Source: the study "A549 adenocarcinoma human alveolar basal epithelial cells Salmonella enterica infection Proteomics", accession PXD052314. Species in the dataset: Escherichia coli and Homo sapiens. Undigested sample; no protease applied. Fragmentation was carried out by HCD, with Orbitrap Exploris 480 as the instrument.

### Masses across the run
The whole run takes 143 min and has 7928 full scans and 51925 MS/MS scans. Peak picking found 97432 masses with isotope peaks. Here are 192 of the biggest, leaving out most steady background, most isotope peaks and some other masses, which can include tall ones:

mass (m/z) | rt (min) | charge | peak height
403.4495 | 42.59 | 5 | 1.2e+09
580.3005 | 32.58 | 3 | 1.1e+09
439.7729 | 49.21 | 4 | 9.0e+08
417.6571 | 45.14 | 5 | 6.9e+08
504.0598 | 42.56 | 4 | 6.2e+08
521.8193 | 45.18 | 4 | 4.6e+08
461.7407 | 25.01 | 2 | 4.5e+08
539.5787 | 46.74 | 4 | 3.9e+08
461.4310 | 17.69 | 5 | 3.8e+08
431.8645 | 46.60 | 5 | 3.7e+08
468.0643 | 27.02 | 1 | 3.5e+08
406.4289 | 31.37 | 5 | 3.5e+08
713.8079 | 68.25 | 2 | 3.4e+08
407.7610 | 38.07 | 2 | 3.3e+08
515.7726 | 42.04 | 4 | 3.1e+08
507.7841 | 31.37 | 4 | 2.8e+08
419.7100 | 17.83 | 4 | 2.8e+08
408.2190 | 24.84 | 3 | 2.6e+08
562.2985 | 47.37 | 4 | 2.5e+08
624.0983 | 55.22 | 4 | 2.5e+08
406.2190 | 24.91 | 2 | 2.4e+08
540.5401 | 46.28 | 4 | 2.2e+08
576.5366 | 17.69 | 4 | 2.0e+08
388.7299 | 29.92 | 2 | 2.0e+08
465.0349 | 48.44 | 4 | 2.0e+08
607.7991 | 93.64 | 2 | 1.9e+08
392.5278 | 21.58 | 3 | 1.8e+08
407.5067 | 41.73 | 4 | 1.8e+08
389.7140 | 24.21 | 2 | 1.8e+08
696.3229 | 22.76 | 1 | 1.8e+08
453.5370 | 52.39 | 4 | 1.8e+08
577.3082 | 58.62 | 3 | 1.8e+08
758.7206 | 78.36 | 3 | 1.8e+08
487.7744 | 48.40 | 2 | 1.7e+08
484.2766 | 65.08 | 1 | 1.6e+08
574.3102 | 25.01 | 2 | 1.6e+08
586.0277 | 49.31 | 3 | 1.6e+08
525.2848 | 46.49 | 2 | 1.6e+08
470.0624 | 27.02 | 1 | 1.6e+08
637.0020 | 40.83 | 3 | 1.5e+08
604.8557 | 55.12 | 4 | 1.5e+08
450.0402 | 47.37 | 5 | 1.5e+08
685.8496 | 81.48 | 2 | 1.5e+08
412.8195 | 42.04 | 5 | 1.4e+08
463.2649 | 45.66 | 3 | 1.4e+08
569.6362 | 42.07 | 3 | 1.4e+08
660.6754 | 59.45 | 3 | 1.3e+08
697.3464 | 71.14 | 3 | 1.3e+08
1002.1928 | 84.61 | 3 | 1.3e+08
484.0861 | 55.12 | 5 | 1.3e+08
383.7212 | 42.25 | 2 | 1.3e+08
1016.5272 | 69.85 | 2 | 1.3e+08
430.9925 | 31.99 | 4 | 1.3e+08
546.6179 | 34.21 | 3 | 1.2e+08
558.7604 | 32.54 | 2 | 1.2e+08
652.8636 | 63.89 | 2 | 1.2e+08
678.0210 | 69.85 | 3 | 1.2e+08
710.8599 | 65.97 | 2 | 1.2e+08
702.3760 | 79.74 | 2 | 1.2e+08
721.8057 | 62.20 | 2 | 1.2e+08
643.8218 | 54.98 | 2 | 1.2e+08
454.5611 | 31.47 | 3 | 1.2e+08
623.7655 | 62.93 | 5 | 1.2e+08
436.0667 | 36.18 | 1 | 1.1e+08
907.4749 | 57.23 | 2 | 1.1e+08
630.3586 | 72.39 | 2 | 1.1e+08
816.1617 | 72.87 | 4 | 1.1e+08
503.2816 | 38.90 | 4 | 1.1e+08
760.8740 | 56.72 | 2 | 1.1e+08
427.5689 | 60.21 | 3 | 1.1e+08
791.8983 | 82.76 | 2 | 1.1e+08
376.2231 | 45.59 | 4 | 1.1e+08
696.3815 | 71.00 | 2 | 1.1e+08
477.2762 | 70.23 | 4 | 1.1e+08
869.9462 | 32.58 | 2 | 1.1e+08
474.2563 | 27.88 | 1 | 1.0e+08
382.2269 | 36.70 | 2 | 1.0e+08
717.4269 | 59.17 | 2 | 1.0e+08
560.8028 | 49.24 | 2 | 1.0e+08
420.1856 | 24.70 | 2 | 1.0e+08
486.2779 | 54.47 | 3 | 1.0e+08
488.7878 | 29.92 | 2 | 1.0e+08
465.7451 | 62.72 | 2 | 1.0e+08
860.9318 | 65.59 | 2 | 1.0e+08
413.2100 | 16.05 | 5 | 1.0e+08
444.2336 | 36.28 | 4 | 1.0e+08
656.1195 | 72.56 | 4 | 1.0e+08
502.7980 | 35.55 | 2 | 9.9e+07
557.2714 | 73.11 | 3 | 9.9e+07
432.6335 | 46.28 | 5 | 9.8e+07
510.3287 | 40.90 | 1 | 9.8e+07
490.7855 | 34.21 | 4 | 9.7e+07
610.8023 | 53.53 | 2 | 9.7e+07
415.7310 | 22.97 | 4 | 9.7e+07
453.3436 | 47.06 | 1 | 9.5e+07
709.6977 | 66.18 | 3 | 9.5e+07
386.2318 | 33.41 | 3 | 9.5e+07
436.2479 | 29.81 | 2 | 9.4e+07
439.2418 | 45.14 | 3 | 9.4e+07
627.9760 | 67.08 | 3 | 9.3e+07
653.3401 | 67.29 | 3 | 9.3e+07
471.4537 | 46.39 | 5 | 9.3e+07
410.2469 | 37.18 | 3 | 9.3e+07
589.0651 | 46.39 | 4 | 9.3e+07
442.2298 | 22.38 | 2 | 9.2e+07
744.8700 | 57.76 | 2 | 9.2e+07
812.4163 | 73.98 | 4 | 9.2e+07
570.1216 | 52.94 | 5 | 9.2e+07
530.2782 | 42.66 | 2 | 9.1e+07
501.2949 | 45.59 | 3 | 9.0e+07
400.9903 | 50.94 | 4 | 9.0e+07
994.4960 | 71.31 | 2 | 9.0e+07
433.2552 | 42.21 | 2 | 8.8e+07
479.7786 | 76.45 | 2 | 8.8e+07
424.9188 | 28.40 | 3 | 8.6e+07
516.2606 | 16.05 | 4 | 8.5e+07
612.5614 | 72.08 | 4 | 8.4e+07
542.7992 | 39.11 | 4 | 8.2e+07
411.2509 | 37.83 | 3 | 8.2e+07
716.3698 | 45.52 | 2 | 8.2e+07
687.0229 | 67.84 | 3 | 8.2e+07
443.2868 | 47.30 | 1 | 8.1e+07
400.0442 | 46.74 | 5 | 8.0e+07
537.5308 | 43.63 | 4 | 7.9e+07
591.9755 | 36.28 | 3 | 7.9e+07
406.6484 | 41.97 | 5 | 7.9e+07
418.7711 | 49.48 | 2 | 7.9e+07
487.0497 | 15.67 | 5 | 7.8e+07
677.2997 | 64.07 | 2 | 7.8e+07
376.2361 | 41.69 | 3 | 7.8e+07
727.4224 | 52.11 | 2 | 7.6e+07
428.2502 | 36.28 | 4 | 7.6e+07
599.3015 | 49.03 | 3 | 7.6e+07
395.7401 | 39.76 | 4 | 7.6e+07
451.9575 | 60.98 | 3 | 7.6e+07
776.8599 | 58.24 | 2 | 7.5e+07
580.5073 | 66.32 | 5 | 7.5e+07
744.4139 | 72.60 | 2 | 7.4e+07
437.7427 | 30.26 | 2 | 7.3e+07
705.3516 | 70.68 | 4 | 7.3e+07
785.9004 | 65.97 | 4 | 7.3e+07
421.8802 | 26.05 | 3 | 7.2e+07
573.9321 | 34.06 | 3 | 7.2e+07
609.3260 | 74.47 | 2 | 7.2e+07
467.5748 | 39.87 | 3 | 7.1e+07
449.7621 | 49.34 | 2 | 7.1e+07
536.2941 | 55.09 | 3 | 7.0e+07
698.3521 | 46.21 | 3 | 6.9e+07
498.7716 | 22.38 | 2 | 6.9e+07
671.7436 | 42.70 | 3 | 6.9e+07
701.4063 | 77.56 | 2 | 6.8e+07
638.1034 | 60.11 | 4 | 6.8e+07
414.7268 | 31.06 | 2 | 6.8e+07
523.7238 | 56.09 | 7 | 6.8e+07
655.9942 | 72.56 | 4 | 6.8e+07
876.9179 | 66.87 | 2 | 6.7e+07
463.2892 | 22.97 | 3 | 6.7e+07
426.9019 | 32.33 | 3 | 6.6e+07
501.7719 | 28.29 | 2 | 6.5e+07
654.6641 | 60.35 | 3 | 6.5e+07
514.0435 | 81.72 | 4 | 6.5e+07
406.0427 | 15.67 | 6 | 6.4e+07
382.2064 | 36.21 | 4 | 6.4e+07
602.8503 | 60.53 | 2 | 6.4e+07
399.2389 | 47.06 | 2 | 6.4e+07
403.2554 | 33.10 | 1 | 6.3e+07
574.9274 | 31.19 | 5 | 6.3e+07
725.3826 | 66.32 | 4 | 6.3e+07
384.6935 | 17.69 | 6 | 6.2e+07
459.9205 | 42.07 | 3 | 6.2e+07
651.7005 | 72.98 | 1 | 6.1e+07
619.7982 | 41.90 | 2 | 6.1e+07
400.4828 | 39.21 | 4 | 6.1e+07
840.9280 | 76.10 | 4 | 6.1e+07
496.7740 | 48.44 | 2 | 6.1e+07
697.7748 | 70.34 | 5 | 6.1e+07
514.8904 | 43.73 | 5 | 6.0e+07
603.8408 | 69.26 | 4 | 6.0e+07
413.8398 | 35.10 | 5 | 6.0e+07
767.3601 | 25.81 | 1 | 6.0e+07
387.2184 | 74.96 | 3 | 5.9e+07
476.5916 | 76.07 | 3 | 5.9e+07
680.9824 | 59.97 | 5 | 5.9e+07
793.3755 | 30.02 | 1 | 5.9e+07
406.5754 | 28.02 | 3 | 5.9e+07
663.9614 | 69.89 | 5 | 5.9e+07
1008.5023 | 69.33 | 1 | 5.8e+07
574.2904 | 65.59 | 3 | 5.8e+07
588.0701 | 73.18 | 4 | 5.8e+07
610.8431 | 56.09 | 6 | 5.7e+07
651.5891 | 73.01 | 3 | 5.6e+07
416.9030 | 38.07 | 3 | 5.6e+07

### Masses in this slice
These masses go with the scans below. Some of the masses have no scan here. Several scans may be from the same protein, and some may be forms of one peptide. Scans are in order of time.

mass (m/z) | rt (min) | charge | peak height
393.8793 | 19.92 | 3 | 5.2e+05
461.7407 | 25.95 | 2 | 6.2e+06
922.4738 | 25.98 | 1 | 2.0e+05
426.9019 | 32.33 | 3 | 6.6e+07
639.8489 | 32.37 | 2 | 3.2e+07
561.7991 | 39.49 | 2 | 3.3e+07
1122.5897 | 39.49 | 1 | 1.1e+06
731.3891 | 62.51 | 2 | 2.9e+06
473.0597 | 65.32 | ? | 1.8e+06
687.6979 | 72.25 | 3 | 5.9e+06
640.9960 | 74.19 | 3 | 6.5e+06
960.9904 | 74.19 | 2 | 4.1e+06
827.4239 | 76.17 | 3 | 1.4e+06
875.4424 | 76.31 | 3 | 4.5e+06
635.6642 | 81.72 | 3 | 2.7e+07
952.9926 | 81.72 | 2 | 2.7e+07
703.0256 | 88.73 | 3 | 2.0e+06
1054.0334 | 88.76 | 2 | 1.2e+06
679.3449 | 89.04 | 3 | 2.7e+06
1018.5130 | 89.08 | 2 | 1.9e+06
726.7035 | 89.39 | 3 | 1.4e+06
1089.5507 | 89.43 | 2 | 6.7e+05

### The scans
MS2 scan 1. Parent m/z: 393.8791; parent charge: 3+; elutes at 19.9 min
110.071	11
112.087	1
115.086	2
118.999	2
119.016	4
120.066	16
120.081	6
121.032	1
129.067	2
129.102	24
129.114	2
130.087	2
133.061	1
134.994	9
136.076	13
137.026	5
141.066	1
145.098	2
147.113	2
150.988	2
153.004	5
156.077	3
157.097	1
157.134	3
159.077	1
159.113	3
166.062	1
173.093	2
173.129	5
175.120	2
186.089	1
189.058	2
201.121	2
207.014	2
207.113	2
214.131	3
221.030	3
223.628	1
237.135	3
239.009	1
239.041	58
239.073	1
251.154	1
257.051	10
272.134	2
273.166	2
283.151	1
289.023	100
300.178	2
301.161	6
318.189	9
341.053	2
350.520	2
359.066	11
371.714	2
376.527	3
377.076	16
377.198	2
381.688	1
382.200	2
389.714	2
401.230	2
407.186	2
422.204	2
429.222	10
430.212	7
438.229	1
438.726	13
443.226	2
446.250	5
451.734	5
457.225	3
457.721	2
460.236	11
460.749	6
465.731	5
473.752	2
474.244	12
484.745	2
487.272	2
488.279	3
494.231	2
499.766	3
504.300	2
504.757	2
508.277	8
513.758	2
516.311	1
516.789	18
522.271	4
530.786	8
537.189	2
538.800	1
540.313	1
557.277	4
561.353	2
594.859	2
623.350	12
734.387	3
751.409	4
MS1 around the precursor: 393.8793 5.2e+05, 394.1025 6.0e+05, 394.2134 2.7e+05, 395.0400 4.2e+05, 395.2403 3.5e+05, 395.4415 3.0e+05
Possible peptides:
#1 RGSQQYRALT | 0.99
From: Tubulin beta chain (TUBB, P07437) (or a close relative)
Marked peaks: 120.066 = y(1) | 623.350 = y(5) | 751.409 = y(6) | 214.131 = b(2) | 301.161 = b(3) | 429.222 = b(4) | 557.277 = b(5) | 438.726 = b(7)^2+ | 474.244 = b(8)^2+ | 530.786 = b(9)^2+ | 734.387 = y(6)-NH3 | 283.151 = b(3)-H2O | 430.212 = b(7)-NH3^2+ | 465.731 = b(8)-NH3^2+ | 522.271 = b(9)-NH3^2+ | 129.114 = a(1) | 273.166 = a(3) | 112.087 = imm(R-NH3) | 136.076 = imm(Y)

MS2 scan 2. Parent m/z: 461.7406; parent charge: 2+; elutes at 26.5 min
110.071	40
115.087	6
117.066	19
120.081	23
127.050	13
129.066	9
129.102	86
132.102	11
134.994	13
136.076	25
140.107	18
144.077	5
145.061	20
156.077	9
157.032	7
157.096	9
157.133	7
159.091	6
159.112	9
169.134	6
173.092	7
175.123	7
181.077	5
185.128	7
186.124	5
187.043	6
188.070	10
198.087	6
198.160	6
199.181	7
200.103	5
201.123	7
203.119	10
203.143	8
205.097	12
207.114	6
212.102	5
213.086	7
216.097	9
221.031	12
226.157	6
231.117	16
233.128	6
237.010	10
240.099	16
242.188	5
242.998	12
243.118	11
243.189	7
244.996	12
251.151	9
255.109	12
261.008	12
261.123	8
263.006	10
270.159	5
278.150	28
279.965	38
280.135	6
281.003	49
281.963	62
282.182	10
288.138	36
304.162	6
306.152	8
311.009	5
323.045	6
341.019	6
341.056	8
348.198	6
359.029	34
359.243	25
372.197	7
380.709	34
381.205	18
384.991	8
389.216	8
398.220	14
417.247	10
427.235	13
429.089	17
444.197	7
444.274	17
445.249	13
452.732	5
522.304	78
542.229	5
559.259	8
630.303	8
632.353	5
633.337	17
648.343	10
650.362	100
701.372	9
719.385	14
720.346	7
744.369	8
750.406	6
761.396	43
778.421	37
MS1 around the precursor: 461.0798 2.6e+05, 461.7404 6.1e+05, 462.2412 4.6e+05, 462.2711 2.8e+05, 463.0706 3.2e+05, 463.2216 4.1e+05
Possible peptides:
#1 GSQQYRAL | 0.99
From: Tubulin beta chain (TUBB, P07437) (or a close relative)
Marked peaks: 132.102 = y(1) | 359.243 = y(3) | 522.304 = y(4) | 650.362 = y(5) | 778.421 = y(6) | 145.061 = b(2) | 720.346 = b(6) | 185.128 = y(2)-H2O | 633.337 = y(5)-NH3 | 761.396 = y(6)-NH3 | 381.205 = y(6)-NH3^2+ | 127.050 = b(2)-H2O | 255.109 = b(3)-H2O | 117.066 = a(2) | 452.732 = precursor-H2O^2+ | 136.076 = imm(Y)

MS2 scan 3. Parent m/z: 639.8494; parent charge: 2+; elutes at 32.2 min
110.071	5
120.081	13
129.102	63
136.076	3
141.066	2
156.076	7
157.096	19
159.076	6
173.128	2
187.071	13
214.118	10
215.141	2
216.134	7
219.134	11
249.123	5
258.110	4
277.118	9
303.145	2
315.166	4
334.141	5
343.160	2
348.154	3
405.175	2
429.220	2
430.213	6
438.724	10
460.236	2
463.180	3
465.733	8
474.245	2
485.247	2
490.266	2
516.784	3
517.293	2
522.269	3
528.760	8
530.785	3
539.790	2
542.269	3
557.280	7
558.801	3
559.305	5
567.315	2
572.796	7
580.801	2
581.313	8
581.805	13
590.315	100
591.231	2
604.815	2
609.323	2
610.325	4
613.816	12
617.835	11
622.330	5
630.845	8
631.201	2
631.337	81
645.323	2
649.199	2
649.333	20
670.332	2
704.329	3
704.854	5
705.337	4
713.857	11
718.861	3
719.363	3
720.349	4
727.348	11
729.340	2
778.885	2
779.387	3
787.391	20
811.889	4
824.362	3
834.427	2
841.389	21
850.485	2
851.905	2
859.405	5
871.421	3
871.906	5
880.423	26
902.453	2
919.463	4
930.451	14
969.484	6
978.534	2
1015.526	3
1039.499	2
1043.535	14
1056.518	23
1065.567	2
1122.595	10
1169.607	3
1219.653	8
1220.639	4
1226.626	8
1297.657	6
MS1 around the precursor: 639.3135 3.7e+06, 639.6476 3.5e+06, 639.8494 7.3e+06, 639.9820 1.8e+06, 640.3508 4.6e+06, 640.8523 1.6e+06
Against scan 1, this peptide measures about 99.07 Da heavier. Shared peaks include scan 1's b(4), b(5), b(7)^2+, b(8)^2+ and b(9)^2+. Shifted by that mass: scan 1's y(1) to 219.134 (y(2) here), y(6) to 850.485 (y(7) here).
Possible peptides:
#1 RGSQQYRALTV | 0.99
From: Tubulin beta chain (TUBB, P07437) (or a close relative)
Marked peaks: 219.134 = y(2) | 850.485 = y(7) | 978.534 = y(8) | 1065.567 = y(9) | 1122.595 = y(10) | 429.220 = b(4) | 557.280 = b(5) | 720.349 = b(6) | 438.724 = b(7)^2+ | 474.245 = b(8)^2+ | 530.785 = b(9)^2+ | 581.313 = b(10)^2+ | 859.405 = b(7)-NH3 | 430.213 = b(7)-NH3^2+ | 930.451 = b(8)-NH3 | 465.733 = b(8)-NH3^2+ | 1043.535 = b(9)-NH3 | 522.269 = b(9)-NH3^2+ | 572.796 = b(10)-NH3^2+ | 630.845 = precursor-H2O^2+ | 631.337 = precursor-NH3^2+ | 136.076 = imm(Y)
Probably mixed in: GVGEFEAGISKNGQTREH, 3+, precursor 639.31. Ions: 156.076 = y(1) | 157.096 = b(2) | 214.118 = b(3) | 343.160 = b(4) | 542.269 = y(4) | 670.332 = y(5) | 727.348 = y(6) | 841.389 = y(7) | 969.484 = y(8) | 1056.518 = y(9) | 1169.607 = y(10) | 1226.626 = y(11) | 1297.657 = y(12)

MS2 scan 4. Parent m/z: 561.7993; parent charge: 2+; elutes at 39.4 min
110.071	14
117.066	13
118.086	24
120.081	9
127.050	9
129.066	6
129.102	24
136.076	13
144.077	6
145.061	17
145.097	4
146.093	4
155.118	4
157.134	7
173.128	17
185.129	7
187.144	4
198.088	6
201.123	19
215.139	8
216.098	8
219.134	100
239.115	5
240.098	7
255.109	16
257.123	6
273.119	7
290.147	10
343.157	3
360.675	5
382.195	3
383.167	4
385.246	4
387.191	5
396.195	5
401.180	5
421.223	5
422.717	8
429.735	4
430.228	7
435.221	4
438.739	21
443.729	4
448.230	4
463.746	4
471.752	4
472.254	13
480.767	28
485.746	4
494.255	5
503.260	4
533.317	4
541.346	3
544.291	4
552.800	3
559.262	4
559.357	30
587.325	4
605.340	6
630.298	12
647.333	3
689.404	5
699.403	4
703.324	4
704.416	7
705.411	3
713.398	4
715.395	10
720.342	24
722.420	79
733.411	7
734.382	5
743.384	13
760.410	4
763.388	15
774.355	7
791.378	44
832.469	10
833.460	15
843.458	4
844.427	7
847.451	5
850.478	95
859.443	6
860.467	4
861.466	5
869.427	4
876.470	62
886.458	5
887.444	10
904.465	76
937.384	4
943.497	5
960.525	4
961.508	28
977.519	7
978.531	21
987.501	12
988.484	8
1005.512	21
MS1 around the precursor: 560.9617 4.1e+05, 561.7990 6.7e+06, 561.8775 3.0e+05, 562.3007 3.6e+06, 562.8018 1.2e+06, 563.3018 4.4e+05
Against scan 3, the neutral mass is about 156.10 Da lighter. Recurring here: that scan's y(2), y(7) and y(8). Shifted by that mass, divided by the ion's charge: that scan's b(4) to 273.119 (b(3) here), b(5) to 401.180 (b(4) here), b(7)^2+ to 360.675 (b(6)^2+ here), b(8)^2+ to 396.195 (b(7)^2+ here), b(10)^2+ to 503.260 (b(9)^2+ here).
Possible peptides:
#1 GSQQYRALTV | 0.99
From: Tubulin beta chain (TUBB, P07437) (or a close relative)
Marked peaks: 118.086 = y(1) | 219.134 = y(2) | 559.357 = y(5) | 722.420 = y(6) | 850.478 = y(7) | 978.531 = y(8) | 145.061 = b(2) | 273.119 = b(3) | 401.180 = b(4) | 720.342 = b(6) | 360.675 = b(6)^2+ | 791.378 = b(7) | 396.195 = b(7)^2+ | 904.465 = b(8) | 1005.512 = b(9) | 503.260 = b(9)^2+ | 201.123 = y(2)-H2O | 385.246 = y(4)-H2O | 541.346 = y(5)-H2O | 704.416 = y(6)-H2O | 832.469 = y(7)-H2O | 833.460 = y(7)-NH3 | 960.525 = y(8)-H2O | 961.508 = y(8)-NH3 | 480.767 = y(8)-H2O^2+ | 127.050 = b(2)-H2O | 255.109 = b(3)-H2O | 383.167 = b(4)-H2O | 774.355 = b(7)-NH3 | 387.191 = b(7)-H2O^2+ | 886.458 = b(8)-H2O | 887.444 = b(8)-NH3 | 443.729 = b(8)-H2O^2+ | 987.501 = b(9)-H2O | 988.484 = b(9)-NH3 | 494.255 = b(9)-H2O^2+ | 117.066 = a(2) | 763.388 = a(7) | 876.470 = a(8) | 977.519 = a(9) | 552.800 = precursor-H2O^2+ | 157.134 = AL-CO internal | 185.129 = AL internal | 187.144 = LT-CO internal | 198.088 = SQ-H2O internal | 215.139 = LT internal | 216.098 = SQ internal | 257.123 = QQ internal | 448.230 = QYR internal | 136.076 = imm(Y)

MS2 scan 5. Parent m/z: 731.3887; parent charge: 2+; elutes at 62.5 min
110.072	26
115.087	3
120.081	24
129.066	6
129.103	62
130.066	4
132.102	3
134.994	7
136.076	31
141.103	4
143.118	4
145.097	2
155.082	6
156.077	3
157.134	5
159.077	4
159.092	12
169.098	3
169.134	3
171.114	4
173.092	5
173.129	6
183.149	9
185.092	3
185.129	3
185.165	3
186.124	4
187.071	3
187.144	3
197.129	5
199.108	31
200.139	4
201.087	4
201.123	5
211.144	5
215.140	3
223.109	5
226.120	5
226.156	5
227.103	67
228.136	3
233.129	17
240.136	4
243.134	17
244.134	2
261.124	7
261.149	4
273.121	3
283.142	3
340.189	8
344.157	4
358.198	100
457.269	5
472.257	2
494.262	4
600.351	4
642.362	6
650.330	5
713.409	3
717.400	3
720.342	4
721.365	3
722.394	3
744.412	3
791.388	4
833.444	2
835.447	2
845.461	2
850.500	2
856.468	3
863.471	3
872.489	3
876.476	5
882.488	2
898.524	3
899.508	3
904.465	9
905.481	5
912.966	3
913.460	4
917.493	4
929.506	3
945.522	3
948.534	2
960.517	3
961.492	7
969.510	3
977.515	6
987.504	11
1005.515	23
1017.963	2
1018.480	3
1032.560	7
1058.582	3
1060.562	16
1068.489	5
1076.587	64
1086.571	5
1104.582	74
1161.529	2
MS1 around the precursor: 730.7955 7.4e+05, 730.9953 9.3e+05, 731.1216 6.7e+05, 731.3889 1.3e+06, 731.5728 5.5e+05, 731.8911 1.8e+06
Compared with scan 4, this peptide measures about 339.18 Da heavier. The peaks in common include that scan's b(3), b(6), b(7), b(8) and b(9). Shifted by that mass: that scan's y(1) to 457.269 (y(4) here).
Possible peptides:
#1 GSQQYRALTVPEL | 0.98
From: Tubulin beta chain (TUBB, P07437) (or a close relative)
Marked peaks: 132.102 = y(1) | 261.149 = y(2) | 358.198 = y(3) | 457.269 = y(4) | 273.121 = b(3) | 720.342 = b(6) | 791.388 = b(7) | 904.465 = b(8) | 1005.515 = b(9) | 1104.582 = b(10) | 243.134 = y(2)-H2O | 340.189 = y(3)-H2O | 987.504 = b(9)-H2O | 494.262 = b(9)-H2O^2+ | 1086.571 = b(10)-H2O | 876.476 = a(8) | 977.515 = a(9) | 1076.587 = a(10) | 722.394 = precursor-H2O^2+ | 344.157 = SQQ internal | 136.076 = imm(Y)

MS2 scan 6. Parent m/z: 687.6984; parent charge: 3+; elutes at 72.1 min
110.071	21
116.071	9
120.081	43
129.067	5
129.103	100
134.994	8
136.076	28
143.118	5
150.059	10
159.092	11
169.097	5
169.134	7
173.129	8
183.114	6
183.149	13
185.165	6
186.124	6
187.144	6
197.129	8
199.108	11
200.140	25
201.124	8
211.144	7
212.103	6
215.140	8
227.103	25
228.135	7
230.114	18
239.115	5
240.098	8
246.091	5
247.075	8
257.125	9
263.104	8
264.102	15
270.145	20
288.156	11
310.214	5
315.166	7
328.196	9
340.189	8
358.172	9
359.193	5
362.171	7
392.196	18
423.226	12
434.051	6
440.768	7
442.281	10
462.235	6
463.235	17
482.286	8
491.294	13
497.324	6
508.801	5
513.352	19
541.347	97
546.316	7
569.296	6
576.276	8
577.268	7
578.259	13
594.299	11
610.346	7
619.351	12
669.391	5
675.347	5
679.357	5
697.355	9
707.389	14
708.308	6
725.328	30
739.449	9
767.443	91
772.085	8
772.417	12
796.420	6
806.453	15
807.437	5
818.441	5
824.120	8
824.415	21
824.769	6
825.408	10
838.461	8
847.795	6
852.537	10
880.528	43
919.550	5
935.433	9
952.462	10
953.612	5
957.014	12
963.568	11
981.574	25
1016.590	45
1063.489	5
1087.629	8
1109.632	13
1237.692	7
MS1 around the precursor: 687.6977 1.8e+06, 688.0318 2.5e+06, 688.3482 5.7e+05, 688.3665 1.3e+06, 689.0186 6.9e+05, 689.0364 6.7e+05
Possible peptides:
#1 RALTVPELTQQVFDAKNM | 0.99
From: Tubulin beta chain (TUBB, P07437)
Marked peaks: 150.059 = y(1) | 264.102 = y(2) | 392.196 = y(3) | 463.235 = y(4) | 578.259 = y(5) | 725.328 = y(6) | 952.462 = y(8) | 442.281 = b(4) | 541.347 = b(5) | 767.443 = b(7) | 880.528 = b(8) | 440.768 = b(8)^2+ | 981.574 = b(9) | 491.294 = b(9)^2+ | 1109.632 = b(10) | 1237.692 = b(11) | 619.351 = b(11)^2+ | 246.091 = y(2)-H2O | 247.075 = y(2)-NH3 | 708.308 = y(6)-NH3 | 935.433 = y(8)-NH3 | 1063.489 = y(9)-NH3 | 963.568 = b(9)-H2O | 482.286 = b(9)-H2O^2+ | 546.316 = b(10)-H2O^2+ | 610.346 = b(11)-H2O^2+ | 513.352 = a(5) | 739.449 = a(7) | 852.537 = a(8) | 315.166 = DAK internal | 340.189 = PEL internal | 358.172 = TQQ internal | 362.171 = VFD internal | 462.235 = FDAK internal | 569.296 = PELTQ internal | 697.355 = PELTQQ internal | 120.081 = imm(F)

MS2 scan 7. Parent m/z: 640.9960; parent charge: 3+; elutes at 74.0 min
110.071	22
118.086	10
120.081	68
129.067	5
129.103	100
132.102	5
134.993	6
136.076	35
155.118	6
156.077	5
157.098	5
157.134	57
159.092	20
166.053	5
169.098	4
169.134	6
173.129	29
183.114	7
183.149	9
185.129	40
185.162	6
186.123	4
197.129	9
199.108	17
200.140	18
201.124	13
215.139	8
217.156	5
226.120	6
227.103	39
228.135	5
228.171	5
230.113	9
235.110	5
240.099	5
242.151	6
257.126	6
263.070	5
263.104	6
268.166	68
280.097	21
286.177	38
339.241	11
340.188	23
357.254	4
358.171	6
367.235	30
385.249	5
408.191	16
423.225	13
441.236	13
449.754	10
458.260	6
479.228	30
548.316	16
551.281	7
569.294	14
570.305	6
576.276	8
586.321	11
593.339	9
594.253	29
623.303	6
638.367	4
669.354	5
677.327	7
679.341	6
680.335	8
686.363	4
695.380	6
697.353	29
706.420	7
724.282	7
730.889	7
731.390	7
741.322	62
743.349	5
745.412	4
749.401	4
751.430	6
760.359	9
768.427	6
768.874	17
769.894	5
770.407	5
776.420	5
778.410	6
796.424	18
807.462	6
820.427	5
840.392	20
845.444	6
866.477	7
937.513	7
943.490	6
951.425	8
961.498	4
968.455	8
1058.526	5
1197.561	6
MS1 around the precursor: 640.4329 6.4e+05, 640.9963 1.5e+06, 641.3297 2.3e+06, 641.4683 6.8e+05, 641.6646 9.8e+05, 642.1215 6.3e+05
Possible peptides:
#1 ALTVPELTQQVFDAKNM[Oxidation] | 0.99
From: Tubulin beta chain (TUBB, P07437)
Marked peaks: 166.053 = y(1) | 280.097 = y(2) | 408.191 = y(3) | 479.228 = y(4) | 594.253 = y(5) | 741.322 = y(6) | 840.392 = y(7) | 968.455 = y(8) | 1197.561 = y(10) | 768.874 = y(13)^2+ | 185.129 = b(2) | 286.177 = b(3) | 385.249 = b(4) | 263.070 = y(2)-NH3 | 677.327 = y(6)-CH4SO | 951.425 = y(8)-NH3 | 760.359 = y(13)-NH3^2+ | 268.166 = b(3)-H2O | 367.235 = b(4)-H2O | 706.420 = b(7)-H2O | 807.462 = b(8)-H2O | 157.134 = a(2) | 169.134 = VP-CO internal | 173.129 = TV-CO internal | 183.114 = TV-H2O internal | 197.129 = VP internal | 199.108 = PE-CO internal | 200.140 = AK internal | 201.124 = TV internal | 215.139 = LT internal | 227.103 = PE internal | 228.135 = QV internal | 230.113 = TQ internal | 257.126 = QQ internal | 263.104 = FD internal | 340.188 = PEL internal | 358.171 = TQQ internal | 441.236 = PELT internal | 569.294 = PELTQ internal | 697.353 = PELTQQ internal | 120.081 = imm(F)

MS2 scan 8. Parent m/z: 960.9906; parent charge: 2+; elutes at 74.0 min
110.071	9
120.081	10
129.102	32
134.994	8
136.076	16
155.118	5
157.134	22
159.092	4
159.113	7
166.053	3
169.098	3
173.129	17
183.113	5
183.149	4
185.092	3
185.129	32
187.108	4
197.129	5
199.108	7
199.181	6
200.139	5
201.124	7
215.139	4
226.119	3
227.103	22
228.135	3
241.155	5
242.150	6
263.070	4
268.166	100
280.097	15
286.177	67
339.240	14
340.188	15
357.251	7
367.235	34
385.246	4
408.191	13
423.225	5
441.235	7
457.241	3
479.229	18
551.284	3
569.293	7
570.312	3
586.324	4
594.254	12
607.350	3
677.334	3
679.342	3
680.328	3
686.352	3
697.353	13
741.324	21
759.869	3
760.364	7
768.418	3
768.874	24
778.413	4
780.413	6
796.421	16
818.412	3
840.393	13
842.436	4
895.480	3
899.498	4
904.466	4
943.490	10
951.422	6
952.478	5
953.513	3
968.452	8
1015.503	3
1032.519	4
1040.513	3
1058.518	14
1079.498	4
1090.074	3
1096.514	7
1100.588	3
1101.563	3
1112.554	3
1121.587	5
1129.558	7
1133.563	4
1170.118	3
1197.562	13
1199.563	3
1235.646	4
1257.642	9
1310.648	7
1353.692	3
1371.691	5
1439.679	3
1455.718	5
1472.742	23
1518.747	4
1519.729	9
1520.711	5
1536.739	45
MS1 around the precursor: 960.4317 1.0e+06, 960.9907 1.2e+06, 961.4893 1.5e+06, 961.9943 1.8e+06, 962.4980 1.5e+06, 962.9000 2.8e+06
Same neutral mass as scan 7, at another charge and at about the same time. The peaks in common include scan 7's y(3), y(4), y(5), y(6), y(7), y(8), y(10) and y(13)^2+.
Possible peptides:
#1 ALTVPELTQQVFDAKNM[Oxidation] | 0.99
From: Tubulin beta chain (TUBB, P07437)
Marked peaks: 166.053 = y(1) | 280.097 = y(2) | 408.191 = y(3) | 479.229 = y(4) | 594.254 = y(5) | 741.324 = y(6) | 840.393 = y(7) | 968.452 = y(8) | 1096.514 = y(9) | 1197.562 = y(10) | 1310.648 = y(11) | 1439.679 = y(12) | 1536.739 = y(13) | 768.874 = y(13)^2+ | 818.412 = y(14)^2+ | 185.129 = b(2) | 286.177 = b(3) | 385.246 = b(4) | 263.070 = y(2)-NH3 | 951.422 = y(8)-NH3 | 1032.519 = y(9)-CH4SO | 1133.563 = y(10)-CH4SO | 1472.742 = y(13)-CH4SO | 759.869 = y(13)-H2O^2+ | 760.364 = y(13)-NH3^2+ | 268.166 = b(3)-H2O | 367.235 = b(4)-H2O | 157.134 = a(2) | 357.251 = a(4) | 952.478 = precursor-NH3^2+ | 173.129 = TV-CO internal | 183.113 = TV-H2O internal | 197.129 = VP internal | 199.108 = PE-CO internal | 200.139 = AK internal | 201.124 = TV internal | 215.139 = LT internal | 227.103 = PE internal | 228.135 = QV internal | 340.188 = PEL internal | 441.235 = PELT internal | 457.241 = TQQV internal | 569.293 = PELTQ internal | 697.353 = PELTQQ internal | 120.081 = imm(F)

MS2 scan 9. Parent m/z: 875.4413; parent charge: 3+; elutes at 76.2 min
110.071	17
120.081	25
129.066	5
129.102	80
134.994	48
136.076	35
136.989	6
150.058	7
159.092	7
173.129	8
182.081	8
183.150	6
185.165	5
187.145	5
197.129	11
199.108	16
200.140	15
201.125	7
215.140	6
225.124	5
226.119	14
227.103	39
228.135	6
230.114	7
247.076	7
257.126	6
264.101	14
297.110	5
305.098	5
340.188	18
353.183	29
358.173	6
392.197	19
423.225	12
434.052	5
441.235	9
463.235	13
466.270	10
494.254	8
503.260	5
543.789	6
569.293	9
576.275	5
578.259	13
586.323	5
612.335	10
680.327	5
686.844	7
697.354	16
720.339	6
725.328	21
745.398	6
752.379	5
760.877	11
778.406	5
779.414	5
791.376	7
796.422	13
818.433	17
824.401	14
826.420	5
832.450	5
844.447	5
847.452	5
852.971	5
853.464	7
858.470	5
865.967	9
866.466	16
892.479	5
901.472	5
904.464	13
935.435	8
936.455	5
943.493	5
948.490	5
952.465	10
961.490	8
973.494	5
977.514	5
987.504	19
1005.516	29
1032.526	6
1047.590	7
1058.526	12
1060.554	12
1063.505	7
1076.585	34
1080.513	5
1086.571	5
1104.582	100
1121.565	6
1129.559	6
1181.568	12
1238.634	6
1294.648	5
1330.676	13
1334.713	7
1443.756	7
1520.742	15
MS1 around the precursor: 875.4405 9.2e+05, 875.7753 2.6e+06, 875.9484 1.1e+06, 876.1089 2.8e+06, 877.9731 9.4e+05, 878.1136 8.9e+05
Against scan 6, this peptide measures about 563.23 Da heavier. Shared peaks include scan 6's y(1), y(2), y(3), y(4), y(5), y(6) and y(8). Moved by the same mass: that scan's b(4) to 1005.516 (b(9) here), b(5) to 1104.582 (b(10) here), b(7) to 1330.676 (b(12) here), b(8) to 1443.756 (b(13) here).
Possible peptides:
#1 GSQQYRALTVPELTQQVFDAKNM | 0.99
From: Tubulin beta chain (TUBB, P07437)
Marked peaks: 150.058 = y(1) | 264.101 = y(2) | 392.197 = y(3) | 463.235 = y(4) | 578.259 = y(5) | 725.328 = y(6) | 824.401 = y(7) | 952.465 = y(8) | 1080.513 = y(9) | 1181.568 = y(10) | 1294.648 = y(11) | 1520.742 = y(13) | 760.877 = y(13)^2+ | 720.339 = b(6) | 791.376 = b(7) | 904.464 = b(8) | 1005.516 = b(9) | 503.260 = b(9)^2+ | 1104.582 = b(10) | 1330.676 = b(12) | 1443.756 = b(13) | 247.076 = y(2)-NH3 | 935.435 = y(8)-NH3 | 987.504 = b(9)-H2O | 494.254 = b(9)-H2O^2+ | 1086.571 = b(10)-H2O | 543.789 = b(10)-H2O^2+ | 977.514 = a(9) | 1076.585 = a(10) | 340.188 = PEL internal | 358.173 = TQQ internal | 441.235 = PELT internal | 569.293 = PELTQ internal | 697.354 = PELTQQ internal | 120.081 = imm(F) | 136.076 = imm(Y)

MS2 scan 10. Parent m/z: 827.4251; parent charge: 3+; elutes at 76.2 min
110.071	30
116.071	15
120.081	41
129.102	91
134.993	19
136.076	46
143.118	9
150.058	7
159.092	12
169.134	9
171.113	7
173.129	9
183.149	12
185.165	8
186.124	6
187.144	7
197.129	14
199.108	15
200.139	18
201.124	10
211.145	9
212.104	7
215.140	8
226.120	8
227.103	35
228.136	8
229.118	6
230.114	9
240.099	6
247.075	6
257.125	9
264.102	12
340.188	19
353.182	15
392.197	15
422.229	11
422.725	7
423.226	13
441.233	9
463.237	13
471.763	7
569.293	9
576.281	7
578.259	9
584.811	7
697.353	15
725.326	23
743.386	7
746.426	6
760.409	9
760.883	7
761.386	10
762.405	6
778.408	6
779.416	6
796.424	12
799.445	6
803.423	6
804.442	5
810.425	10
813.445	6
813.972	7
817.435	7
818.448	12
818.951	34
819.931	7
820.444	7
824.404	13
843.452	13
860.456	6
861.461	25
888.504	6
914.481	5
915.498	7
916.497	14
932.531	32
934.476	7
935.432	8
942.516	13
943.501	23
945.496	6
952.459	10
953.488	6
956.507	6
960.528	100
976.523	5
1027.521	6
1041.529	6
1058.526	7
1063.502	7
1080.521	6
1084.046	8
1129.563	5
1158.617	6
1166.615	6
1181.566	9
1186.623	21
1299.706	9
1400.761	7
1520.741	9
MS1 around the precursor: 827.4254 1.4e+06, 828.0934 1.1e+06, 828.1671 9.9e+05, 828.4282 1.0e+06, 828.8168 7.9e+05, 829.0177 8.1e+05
Against scan 9, the neutral mass is about 144.05 Da lighter. Recurring here: scan 9's y(5), y(6), y(7), y(8), y(9), y(10), y(13) and y(13)^2+. Moved by the same mass: that scan's b(6) to 576.281 (b(4) here), b(8) to 760.409 (b(6) here), b(9) to 861.461 (b(7) here), b(10) to 960.528 (b(8) here), b(12) to 1186.623 (b(10) here).
Possible peptides:
#1 QQYRALTVPELTQQVFDAKNM | 0.99
From: Tubulin beta chain (TUBB, P07437)
Marked peaks: 150.058 = y(1) | 264.102 = y(2) | 392.197 = y(3) | 463.237 = y(4) | 578.259 = y(5) | 725.326 = y(6) | 824.404 = y(7) | 952.459 = y(8) | 1080.521 = y(9) | 1181.566 = y(10) | 1520.741 = y(13) | 760.883 = y(13)^2+ | 257.125 = b(2) | 576.281 = b(4) | 760.409 = b(6) | 861.461 = b(7) | 960.528 = b(8) | 1186.623 = b(10) | 1299.706 = b(11) | 1400.761 = b(12) | 247.075 = y(2)-NH3 | 935.432 = y(8)-NH3 | 1063.502 = y(9)-NH3 | 240.099 = b(2)-NH3 | 743.386 = b(6)-NH3 | 843.452 = b(7)-H2O | 422.229 = b(7)-H2O^2+ | 422.725 = b(7)-NH3^2+ | 942.516 = b(8)-H2O | 943.501 = b(8)-NH3 | 471.763 = b(8)-H2O^2+ | 584.811 = b(10)-H2O^2+ | 819.931 = b(14)-H2O^2+ | 932.531 = a(8) | 169.134 = VP-CO internal | 173.129 = TV-CO internal | 187.144 = LT-CO internal | 197.129 = VP internal | 199.108 = PE-CO internal | 200.139 = AK internal | 201.124 = TV internal | 212.104 = TQ-H2O internal | 215.140 = LT internal | 227.103 = PE internal | 228.136 = QV internal | 230.114 = TQ internal | 340.188 = PEL internal | 441.233 = PELT internal | 569.293 = PELTQ internal | 697.353 = PELTQQ internal | 120.081 = imm(F) | 136.076 = imm(Y) | 761.386 = y(13)^2+ M+1

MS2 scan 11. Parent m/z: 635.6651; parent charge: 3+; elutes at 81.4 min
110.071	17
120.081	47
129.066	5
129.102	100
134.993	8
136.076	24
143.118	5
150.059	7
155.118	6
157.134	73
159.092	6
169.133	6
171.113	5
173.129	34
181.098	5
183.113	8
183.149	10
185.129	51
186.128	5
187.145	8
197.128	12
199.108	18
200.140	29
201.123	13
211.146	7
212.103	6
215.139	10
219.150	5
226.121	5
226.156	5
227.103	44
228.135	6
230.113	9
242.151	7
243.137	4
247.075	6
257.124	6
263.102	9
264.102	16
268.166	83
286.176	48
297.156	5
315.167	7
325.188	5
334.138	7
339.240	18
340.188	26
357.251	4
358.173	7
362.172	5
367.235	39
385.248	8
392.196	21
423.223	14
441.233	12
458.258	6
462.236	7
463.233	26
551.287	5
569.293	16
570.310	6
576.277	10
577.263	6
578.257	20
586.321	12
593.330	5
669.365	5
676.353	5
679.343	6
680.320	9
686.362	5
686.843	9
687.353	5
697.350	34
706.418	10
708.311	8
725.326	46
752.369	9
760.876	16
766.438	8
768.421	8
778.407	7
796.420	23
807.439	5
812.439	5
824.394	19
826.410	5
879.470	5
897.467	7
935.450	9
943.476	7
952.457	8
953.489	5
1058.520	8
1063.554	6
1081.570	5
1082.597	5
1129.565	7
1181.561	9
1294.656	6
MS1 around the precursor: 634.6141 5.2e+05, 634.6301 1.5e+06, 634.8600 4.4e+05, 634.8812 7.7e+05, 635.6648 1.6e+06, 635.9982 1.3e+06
Against scan 7, the neutral mass is about 15.99 Da lighter. Shared peaks include that scan's b(2), b(3) and b(4). Moved by the same mass: that scan's y(1) to 150.059, y(2) to 264.102, y(3) to 392.196, y(4) to 463.233, y(5) to 578.257.
Possible peptides:
#1 ALTVPELTQQVFDAKNM | 0.99
From: Tubulin beta chain (TUBB, P07437)
Marked peaks: 150.059 = y(1) | 264.102 = y(2) | 392.196 = y(3) | 463.233 = y(4) | 578.257 = y(5) | 725.326 = y(6) | 824.394 = y(7) | 952.457 = y(8) | 1181.561 = y(10) | 1294.656 = y(11) | 760.876 = y(13)^2+ | 185.129 = b(2) | 286.176 = b(3) | 385.248 = b(4) | 247.075 = y(2)-NH3 | 708.311 = y(6)-NH3 | 752.369 = y(13)-NH3^2+ | 268.166 = b(3)-H2O | 367.235 = b(4)-H2O | 593.330 = b(6)-H2O | 706.418 = b(7)-H2O | 812.439 = b(15)-H2O^2+ | 157.134 = a(2) | 357.251 = a(4) | 169.133 = VP-CO internal | 173.129 = TV-CO internal | 183.113 = TV-H2O internal | 187.145 = LT-CO internal | 197.128 = VP internal | 199.108 = PE-CO internal | 200.140 = AK internal | 201.123 = TV internal | 212.103 = TQ-H2O internal | 215.139 = LT internal | 227.103 = PE internal | 228.135 = QV internal | 230.113 = TQ internal | 257.124 = QQ internal | 263.102 = FD internal | 315.167 = DAK internal | 334.138 = FDA internal | 340.188 = PEL internal | 358.173 = TQQ internal | 362.172 = VFD internal | 441.233 = PELT internal | 462.236 = FDAK internal | 569.293 = PELTQ internal | 697.350 = PELTQQ internal | 120.081 = imm(F)

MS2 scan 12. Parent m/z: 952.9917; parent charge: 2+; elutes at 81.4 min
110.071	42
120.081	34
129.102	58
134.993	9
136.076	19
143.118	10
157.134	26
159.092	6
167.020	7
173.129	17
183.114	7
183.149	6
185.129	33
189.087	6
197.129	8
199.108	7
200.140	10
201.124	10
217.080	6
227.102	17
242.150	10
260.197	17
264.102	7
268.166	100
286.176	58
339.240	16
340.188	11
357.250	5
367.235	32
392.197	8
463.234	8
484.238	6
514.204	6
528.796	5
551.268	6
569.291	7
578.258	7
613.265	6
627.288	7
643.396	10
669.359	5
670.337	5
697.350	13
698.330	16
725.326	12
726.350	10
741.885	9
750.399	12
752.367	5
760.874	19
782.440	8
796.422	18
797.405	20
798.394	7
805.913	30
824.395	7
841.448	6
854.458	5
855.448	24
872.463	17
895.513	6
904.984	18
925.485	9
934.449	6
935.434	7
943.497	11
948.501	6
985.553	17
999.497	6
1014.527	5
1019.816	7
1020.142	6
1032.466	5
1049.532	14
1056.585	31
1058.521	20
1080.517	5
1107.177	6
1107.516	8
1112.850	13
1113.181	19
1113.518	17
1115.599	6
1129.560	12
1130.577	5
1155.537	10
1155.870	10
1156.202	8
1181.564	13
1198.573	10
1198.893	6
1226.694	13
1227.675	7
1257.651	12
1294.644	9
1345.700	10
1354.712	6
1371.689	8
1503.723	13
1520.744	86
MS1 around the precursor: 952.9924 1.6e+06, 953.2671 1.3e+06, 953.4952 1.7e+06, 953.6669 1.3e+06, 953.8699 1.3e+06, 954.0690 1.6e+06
Same neutral mass as scan 11, in a different charge state and at about the same time. Recurring here: scan 11's y(3), y(4), y(5), y(6), y(7), y(10), y(11) and y(13)^2+.
Possible peptides:
#1 ALTVPELTQQVFDAKNM | 0.99
From: Tubulin beta chain (TUBB, P07437)
Marked peaks: 264.102 = y(2) | 392.197 = y(3) | 463.234 = y(4) | 578.258 = y(5) | 725.326 = y(6) | 824.395 = y(7) | 1080.517 = y(9) | 1181.564 = y(10) | 1294.644 = y(11) | 1520.744 = y(13) | 760.874 = y(13)^2+ | 185.129 = b(2) | 286.176 = b(3) | 934.449 = y(8)-H2O | 935.434 = y(8)-NH3 | 1503.723 = y(13)-NH3 | 752.367 = y(13)-NH3^2+ | 268.166 = b(3)-H2O | 367.235 = b(4)-H2O | 157.134 = a(2) | 340.188 = PEL internal | 569.291 = PELTQ internal | 697.350 = PELTQQ internal | 120.081 = imm(F)

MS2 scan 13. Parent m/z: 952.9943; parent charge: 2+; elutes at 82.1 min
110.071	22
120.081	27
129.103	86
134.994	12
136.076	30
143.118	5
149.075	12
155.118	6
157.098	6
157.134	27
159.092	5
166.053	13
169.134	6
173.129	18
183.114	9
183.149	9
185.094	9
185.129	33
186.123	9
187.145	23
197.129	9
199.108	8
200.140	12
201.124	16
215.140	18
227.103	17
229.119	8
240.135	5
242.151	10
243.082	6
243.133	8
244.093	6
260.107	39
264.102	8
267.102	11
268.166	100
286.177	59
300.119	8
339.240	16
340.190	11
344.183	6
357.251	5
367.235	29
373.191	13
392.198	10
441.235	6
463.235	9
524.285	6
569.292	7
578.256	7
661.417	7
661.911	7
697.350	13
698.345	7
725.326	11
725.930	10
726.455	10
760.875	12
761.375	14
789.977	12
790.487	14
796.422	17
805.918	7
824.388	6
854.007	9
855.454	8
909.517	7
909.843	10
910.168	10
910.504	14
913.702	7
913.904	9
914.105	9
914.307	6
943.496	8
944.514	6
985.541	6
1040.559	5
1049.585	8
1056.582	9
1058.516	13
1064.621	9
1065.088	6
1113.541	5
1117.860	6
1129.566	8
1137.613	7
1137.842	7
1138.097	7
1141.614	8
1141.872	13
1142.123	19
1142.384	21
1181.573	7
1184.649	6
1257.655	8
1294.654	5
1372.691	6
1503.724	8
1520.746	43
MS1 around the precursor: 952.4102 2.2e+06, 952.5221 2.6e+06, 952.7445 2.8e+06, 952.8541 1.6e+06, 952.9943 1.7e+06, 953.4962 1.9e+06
The same neutral mass as scan 11, in a different charge state. Recurring here: that scan's y(2), y(3), y(4), y(5), y(6), y(10), y(11) and y(13)^2+.
Possible peptides:
#1 ALTVPELTQQVFDAKNM | 0.99
From: Tubulin beta chain (TUBB, P07437)
Marked peaks: 264.102 = y(2) | 392.198 = y(3) | 463.235 = y(4) | 578.256 = y(5) | 725.326 = y(6) | 1181.573 = y(10) | 1294.654 = y(11) | 1520.746 = y(13) | 760.875 = y(13)^2+ | 185.129 = b(2) | 286.177 = b(3) | 1503.724 = y(13)-NH3 | 268.166 = b(3)-H2O | 367.235 = b(4)-H2O | 157.134 = a(2) | 340.190 = PEL internal | 344.183 = ELT internal | 441.235 = PELT internal | 569.292 = PELTQ internal | 697.350 = PELTQQ internal | 120.081 = imm(F) | 761.375 = y(13)^2+ M+1

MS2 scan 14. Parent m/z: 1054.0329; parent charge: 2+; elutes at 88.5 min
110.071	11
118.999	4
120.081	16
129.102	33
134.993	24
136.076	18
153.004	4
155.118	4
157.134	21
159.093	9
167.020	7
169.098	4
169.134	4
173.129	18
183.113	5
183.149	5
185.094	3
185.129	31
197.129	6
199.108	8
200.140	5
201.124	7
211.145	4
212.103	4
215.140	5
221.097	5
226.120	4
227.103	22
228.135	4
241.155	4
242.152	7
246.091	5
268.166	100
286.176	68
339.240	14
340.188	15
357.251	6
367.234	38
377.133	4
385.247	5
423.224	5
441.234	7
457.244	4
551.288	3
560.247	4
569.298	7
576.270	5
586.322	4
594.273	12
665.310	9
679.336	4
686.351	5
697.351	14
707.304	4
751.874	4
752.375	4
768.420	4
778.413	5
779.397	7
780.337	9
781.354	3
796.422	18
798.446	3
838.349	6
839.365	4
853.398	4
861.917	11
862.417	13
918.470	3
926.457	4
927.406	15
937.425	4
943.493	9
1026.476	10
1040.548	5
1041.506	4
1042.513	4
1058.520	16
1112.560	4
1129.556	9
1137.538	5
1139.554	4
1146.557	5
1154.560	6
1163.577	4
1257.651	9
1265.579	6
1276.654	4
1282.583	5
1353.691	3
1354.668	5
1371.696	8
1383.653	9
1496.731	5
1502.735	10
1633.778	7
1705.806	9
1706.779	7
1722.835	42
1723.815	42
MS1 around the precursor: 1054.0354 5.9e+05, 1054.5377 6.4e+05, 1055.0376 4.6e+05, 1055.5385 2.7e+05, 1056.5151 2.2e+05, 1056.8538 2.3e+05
Relative to scan 13, this peptide measures about 202.08 Da heavier. The peaks in common include that scan's b(2) and b(3). Moved by the same mass: that scan's y(3) to 594.273 (y(5) here), y(4) to 665.310 (y(6) here), y(5) to 780.337 (y(7) here), y(6) to 927.406 (y(8) here), y(10) to 1383.653 (y(12) here).
Possible peptides:
#1 ALTVPELTQQVFDAKNMMA | 0.99
From: Tubulin beta chain (TUBB, P07437)
Marked peaks: 221.097 = y(2) | 594.273 = y(5) | 665.310 = y(6) | 780.337 = y(7) | 927.406 = y(8) | 1026.476 = y(9) | 1282.583 = y(11) | 1383.653 = y(12) | 1496.731 = y(13) | 1722.835 = y(15) | 861.917 = y(15)^2+ | 185.129 = b(2) | 286.176 = b(3) | 385.247 = b(4) | 1265.579 = y(11)-NH3 | 1705.806 = y(15)-NH3 | 853.398 = y(15)-NH3^2+ | 268.166 = b(3)-H2O | 367.234 = b(4)-H2O | 157.134 = a(2) | 357.251 = a(4) | 169.134 = VP-CO internal | 173.129 = TV-CO internal | 183.113 = TV-H2O internal | 197.129 = VP internal | 199.108 = PE-CO internal | 200.140 = AK internal | 201.124 = TV internal | 215.140 = LT internal | 227.103 = PE internal | 228.135 = QV internal | 246.091 = NM internal | 340.188 = PEL internal | 377.133 = NMM internal | 441.234 = PELT internal | 457.244 = TQQV internal | 697.351 = PELTQQ internal | 120.081 = imm(F) | 862.417 = y(15)^2+ M+1

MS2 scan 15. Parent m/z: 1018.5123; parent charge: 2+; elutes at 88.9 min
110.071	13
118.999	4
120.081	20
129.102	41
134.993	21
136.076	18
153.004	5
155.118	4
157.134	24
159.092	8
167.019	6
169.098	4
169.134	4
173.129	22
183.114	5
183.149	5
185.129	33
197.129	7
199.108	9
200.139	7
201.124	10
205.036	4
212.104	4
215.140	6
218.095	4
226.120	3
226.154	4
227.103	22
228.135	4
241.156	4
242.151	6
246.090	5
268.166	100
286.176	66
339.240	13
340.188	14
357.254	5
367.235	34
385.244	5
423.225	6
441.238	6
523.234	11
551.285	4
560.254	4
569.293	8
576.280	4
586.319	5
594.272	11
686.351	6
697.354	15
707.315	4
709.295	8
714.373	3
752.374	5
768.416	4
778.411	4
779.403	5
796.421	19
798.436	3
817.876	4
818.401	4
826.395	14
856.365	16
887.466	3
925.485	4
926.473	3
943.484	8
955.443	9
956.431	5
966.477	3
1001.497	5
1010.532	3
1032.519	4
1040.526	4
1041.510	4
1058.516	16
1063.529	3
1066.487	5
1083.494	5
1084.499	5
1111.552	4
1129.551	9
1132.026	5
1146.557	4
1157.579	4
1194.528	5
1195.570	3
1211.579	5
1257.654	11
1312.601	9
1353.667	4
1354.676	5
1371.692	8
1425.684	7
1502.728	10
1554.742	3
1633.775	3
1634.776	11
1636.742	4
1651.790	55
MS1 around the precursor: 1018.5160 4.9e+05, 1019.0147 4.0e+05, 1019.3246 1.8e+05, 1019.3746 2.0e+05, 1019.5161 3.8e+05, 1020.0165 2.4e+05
Relative to scan 14, this peptide measures about 71.04 Da lighter. Shared peaks include that scan's b(2), b(3) and b(4). Moved by the same mass: scan 14's y(5) to 523.234 (y(4) here), y(6) to 594.272 (y(5) here), y(7) to 709.295 (y(6) here), y(8) to 856.365 (y(7) here), y(9) to 955.443 (y(8) here).
Possible peptides:
#1 ALTVPELTQQVFDAKNMM | 0.99
From: Tubulin beta chain (TUBB, P07437)
Marked peaks: 523.234 = y(4) | 594.272 = y(5) | 709.295 = y(6) | 856.365 = y(7) | 955.443 = y(8) | 1083.494 = y(9) | 1312.601 = y(11) | 1425.684 = y(12) | 1554.742 = y(13) | 1651.790 = y(14) | 826.395 = y(14)^2+ | 185.129 = b(2) | 286.176 = b(3) | 385.244 = b(4) | 1066.487 = y(9)-NH3 | 1194.528 = y(10)-NH3 | 1633.775 = y(14)-H2O | 1634.776 = y(14)-NH3 | 817.876 = y(14)-NH3^2+ | 268.166 = b(3)-H2O | 367.235 = b(4)-H2O | 157.134 = a(2) | 169.134 = VP-CO internal | 173.129 = TV-CO internal | 183.114 = TV-H2O internal | 197.129 = VP internal | 199.108 = PE-CO internal | 200.139 = AK internal | 201.124 = TV internal | 215.140 = LT internal | 218.095 = NM-CO internal | 227.103 = PE internal | 228.135 = QV internal | 246.090 = NM internal | 340.188 = PEL internal | 569.293 = PELTQ internal | 697.354 = PELTQQ internal | 120.081 = imm(F) | 1084.499 = y(9) M+1

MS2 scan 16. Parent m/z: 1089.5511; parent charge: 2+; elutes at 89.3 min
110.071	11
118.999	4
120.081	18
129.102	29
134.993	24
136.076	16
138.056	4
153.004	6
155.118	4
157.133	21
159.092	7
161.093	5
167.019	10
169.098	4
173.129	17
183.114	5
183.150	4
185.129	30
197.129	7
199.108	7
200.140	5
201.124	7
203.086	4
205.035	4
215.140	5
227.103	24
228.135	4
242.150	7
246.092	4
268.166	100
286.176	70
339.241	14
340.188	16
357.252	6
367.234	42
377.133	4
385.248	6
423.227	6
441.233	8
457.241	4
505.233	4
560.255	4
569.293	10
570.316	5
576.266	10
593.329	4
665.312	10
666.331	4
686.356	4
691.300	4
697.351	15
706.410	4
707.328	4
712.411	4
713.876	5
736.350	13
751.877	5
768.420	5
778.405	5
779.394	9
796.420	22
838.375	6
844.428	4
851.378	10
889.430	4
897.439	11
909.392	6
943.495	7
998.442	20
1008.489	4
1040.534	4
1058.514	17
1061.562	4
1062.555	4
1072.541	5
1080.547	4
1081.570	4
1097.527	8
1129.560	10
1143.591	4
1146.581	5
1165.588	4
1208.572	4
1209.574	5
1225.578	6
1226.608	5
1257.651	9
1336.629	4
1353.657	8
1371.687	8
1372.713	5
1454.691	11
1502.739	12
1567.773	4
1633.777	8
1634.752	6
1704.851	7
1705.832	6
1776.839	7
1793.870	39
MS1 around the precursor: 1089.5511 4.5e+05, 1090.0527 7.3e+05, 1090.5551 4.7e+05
Against scan 14, the neutral mass is about 71.04 Da heavier. Recurring here: scan 14's b(2), b(3) and b(4). Shifted by that mass: that scan's y(5) to 665.312 (y(6) here), y(6) to 736.350 (y(7) here), y(7) to 851.378 (y(8) here), y(8) to 998.442 (y(9) here), y(9) to 1097.527 (y(10) here).
Possible peptides:
#1 ALTVPELTQQVFDAKNMMAA | 0.99
From: Tubulin beta chain (TUBB, P07437)
Marked peaks: 161.093 = y(2) | 665.312 = y(6) | 736.350 = y(7) | 851.378 = y(8) | 998.442 = y(9) | 1097.527 = y(10) | 1225.578 = y(11) | 1454.691 = y(13) | 1567.773 = y(14) | 1793.870 = y(16) | 897.439 = y(16)^2+ | 185.129 = b(2) | 286.176 = b(3) | 385.248 = b(4) | 1336.629 = y(12)-NH3 | 1776.839 = y(16)-NH3 | 268.166 = b(3)-H2O | 367.234 = b(4)-H2O | 593.329 = b(6)-H2O | 706.410 = b(7)-H2O | 157.133 = a(2) | 357.252 = a(4) | 1080.547 = precursor-H2O^2+ | 173.129 = TV-CO internal | 183.114 = TV-H2O internal | 197.129 = VP internal | 199.108 = PE-CO internal | 200.140 = AK internal | 201.124 = TV internal | 203.086 = MA internal | 215.140 = LT internal | 227.103 = PE internal | 228.135 = QV internal | 246.092 = NM internal | 340.188 = PEL internal | 377.133 = NMM internal | 441.233 = PELT internal | 457.241 = TQQV internal | 569.293 = PELTQ internal | 697.351 = PELTQQ internal | 120.081 = imm(F)

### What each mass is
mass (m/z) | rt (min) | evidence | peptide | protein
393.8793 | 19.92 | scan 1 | RGSQQYRALT | TUBB (or a close relative)
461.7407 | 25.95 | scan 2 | GSQQYRAL | TUBB (or a close relative)
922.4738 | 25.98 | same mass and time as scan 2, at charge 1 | GSQQYRAL | TUBB (or a close relative)
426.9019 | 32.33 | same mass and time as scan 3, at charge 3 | RGSQQYRALTV | TUBB (or a close relative)
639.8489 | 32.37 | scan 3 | RGSQQYRALTV | TUBB (or a close relative)
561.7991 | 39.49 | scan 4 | GSQQYRALTV | TUBB (or a close relative)
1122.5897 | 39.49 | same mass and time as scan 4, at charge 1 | GSQQYRALTV | TUBB (or a close relative)
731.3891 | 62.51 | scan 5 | GSQQYRALTVPEL | TUBB (or a close relative)
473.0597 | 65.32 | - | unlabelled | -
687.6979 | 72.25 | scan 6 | RALTVPELTQQVFDAKNM | TUBB
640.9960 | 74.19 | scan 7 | ALTVPELTQQVFDAKNM[Oxidation] | TUBB
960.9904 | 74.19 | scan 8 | ALTVPELTQQVFDAKNM[Oxidation] | TUBB
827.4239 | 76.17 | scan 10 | QQYRALTVPELTQQVFDAKNM | TUBB
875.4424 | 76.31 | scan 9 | GSQQYRALTVPELTQQVFDAKNM | TUBB
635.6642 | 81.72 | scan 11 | ALTVPELTQQVFDAKNM | TUBB
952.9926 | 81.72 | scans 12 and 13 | ALTVPELTQQVFDAKNM | TUBB
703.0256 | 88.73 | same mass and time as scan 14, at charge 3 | ALTVPELTQQVFDAKNMMA | TUBB
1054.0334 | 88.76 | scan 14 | ALTVPELTQQVFDAKNMMA | TUBB
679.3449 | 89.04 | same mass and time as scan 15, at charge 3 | ALTVPELTQQVFDAKNMM | TUBB
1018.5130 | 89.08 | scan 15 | ALTVPELTQQVFDAKNMM | TUBB
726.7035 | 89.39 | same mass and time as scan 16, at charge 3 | ALTVPELTQQVFDAKNMMAA | TUBB
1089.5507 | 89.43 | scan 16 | ALTVPELTQQVFDAKNMMAA | TUBB

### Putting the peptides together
- Scans 1, 2, 3, 4, 5, 6, 7, 8, 9, 10, 11, 12, 13, 14, 15 and 16: 12 peptides of Tubulin beta chain (TUBB, P07437). These scans cover residues 276-302 of its 444 residues. 5 of the peptides could also come from a close relative.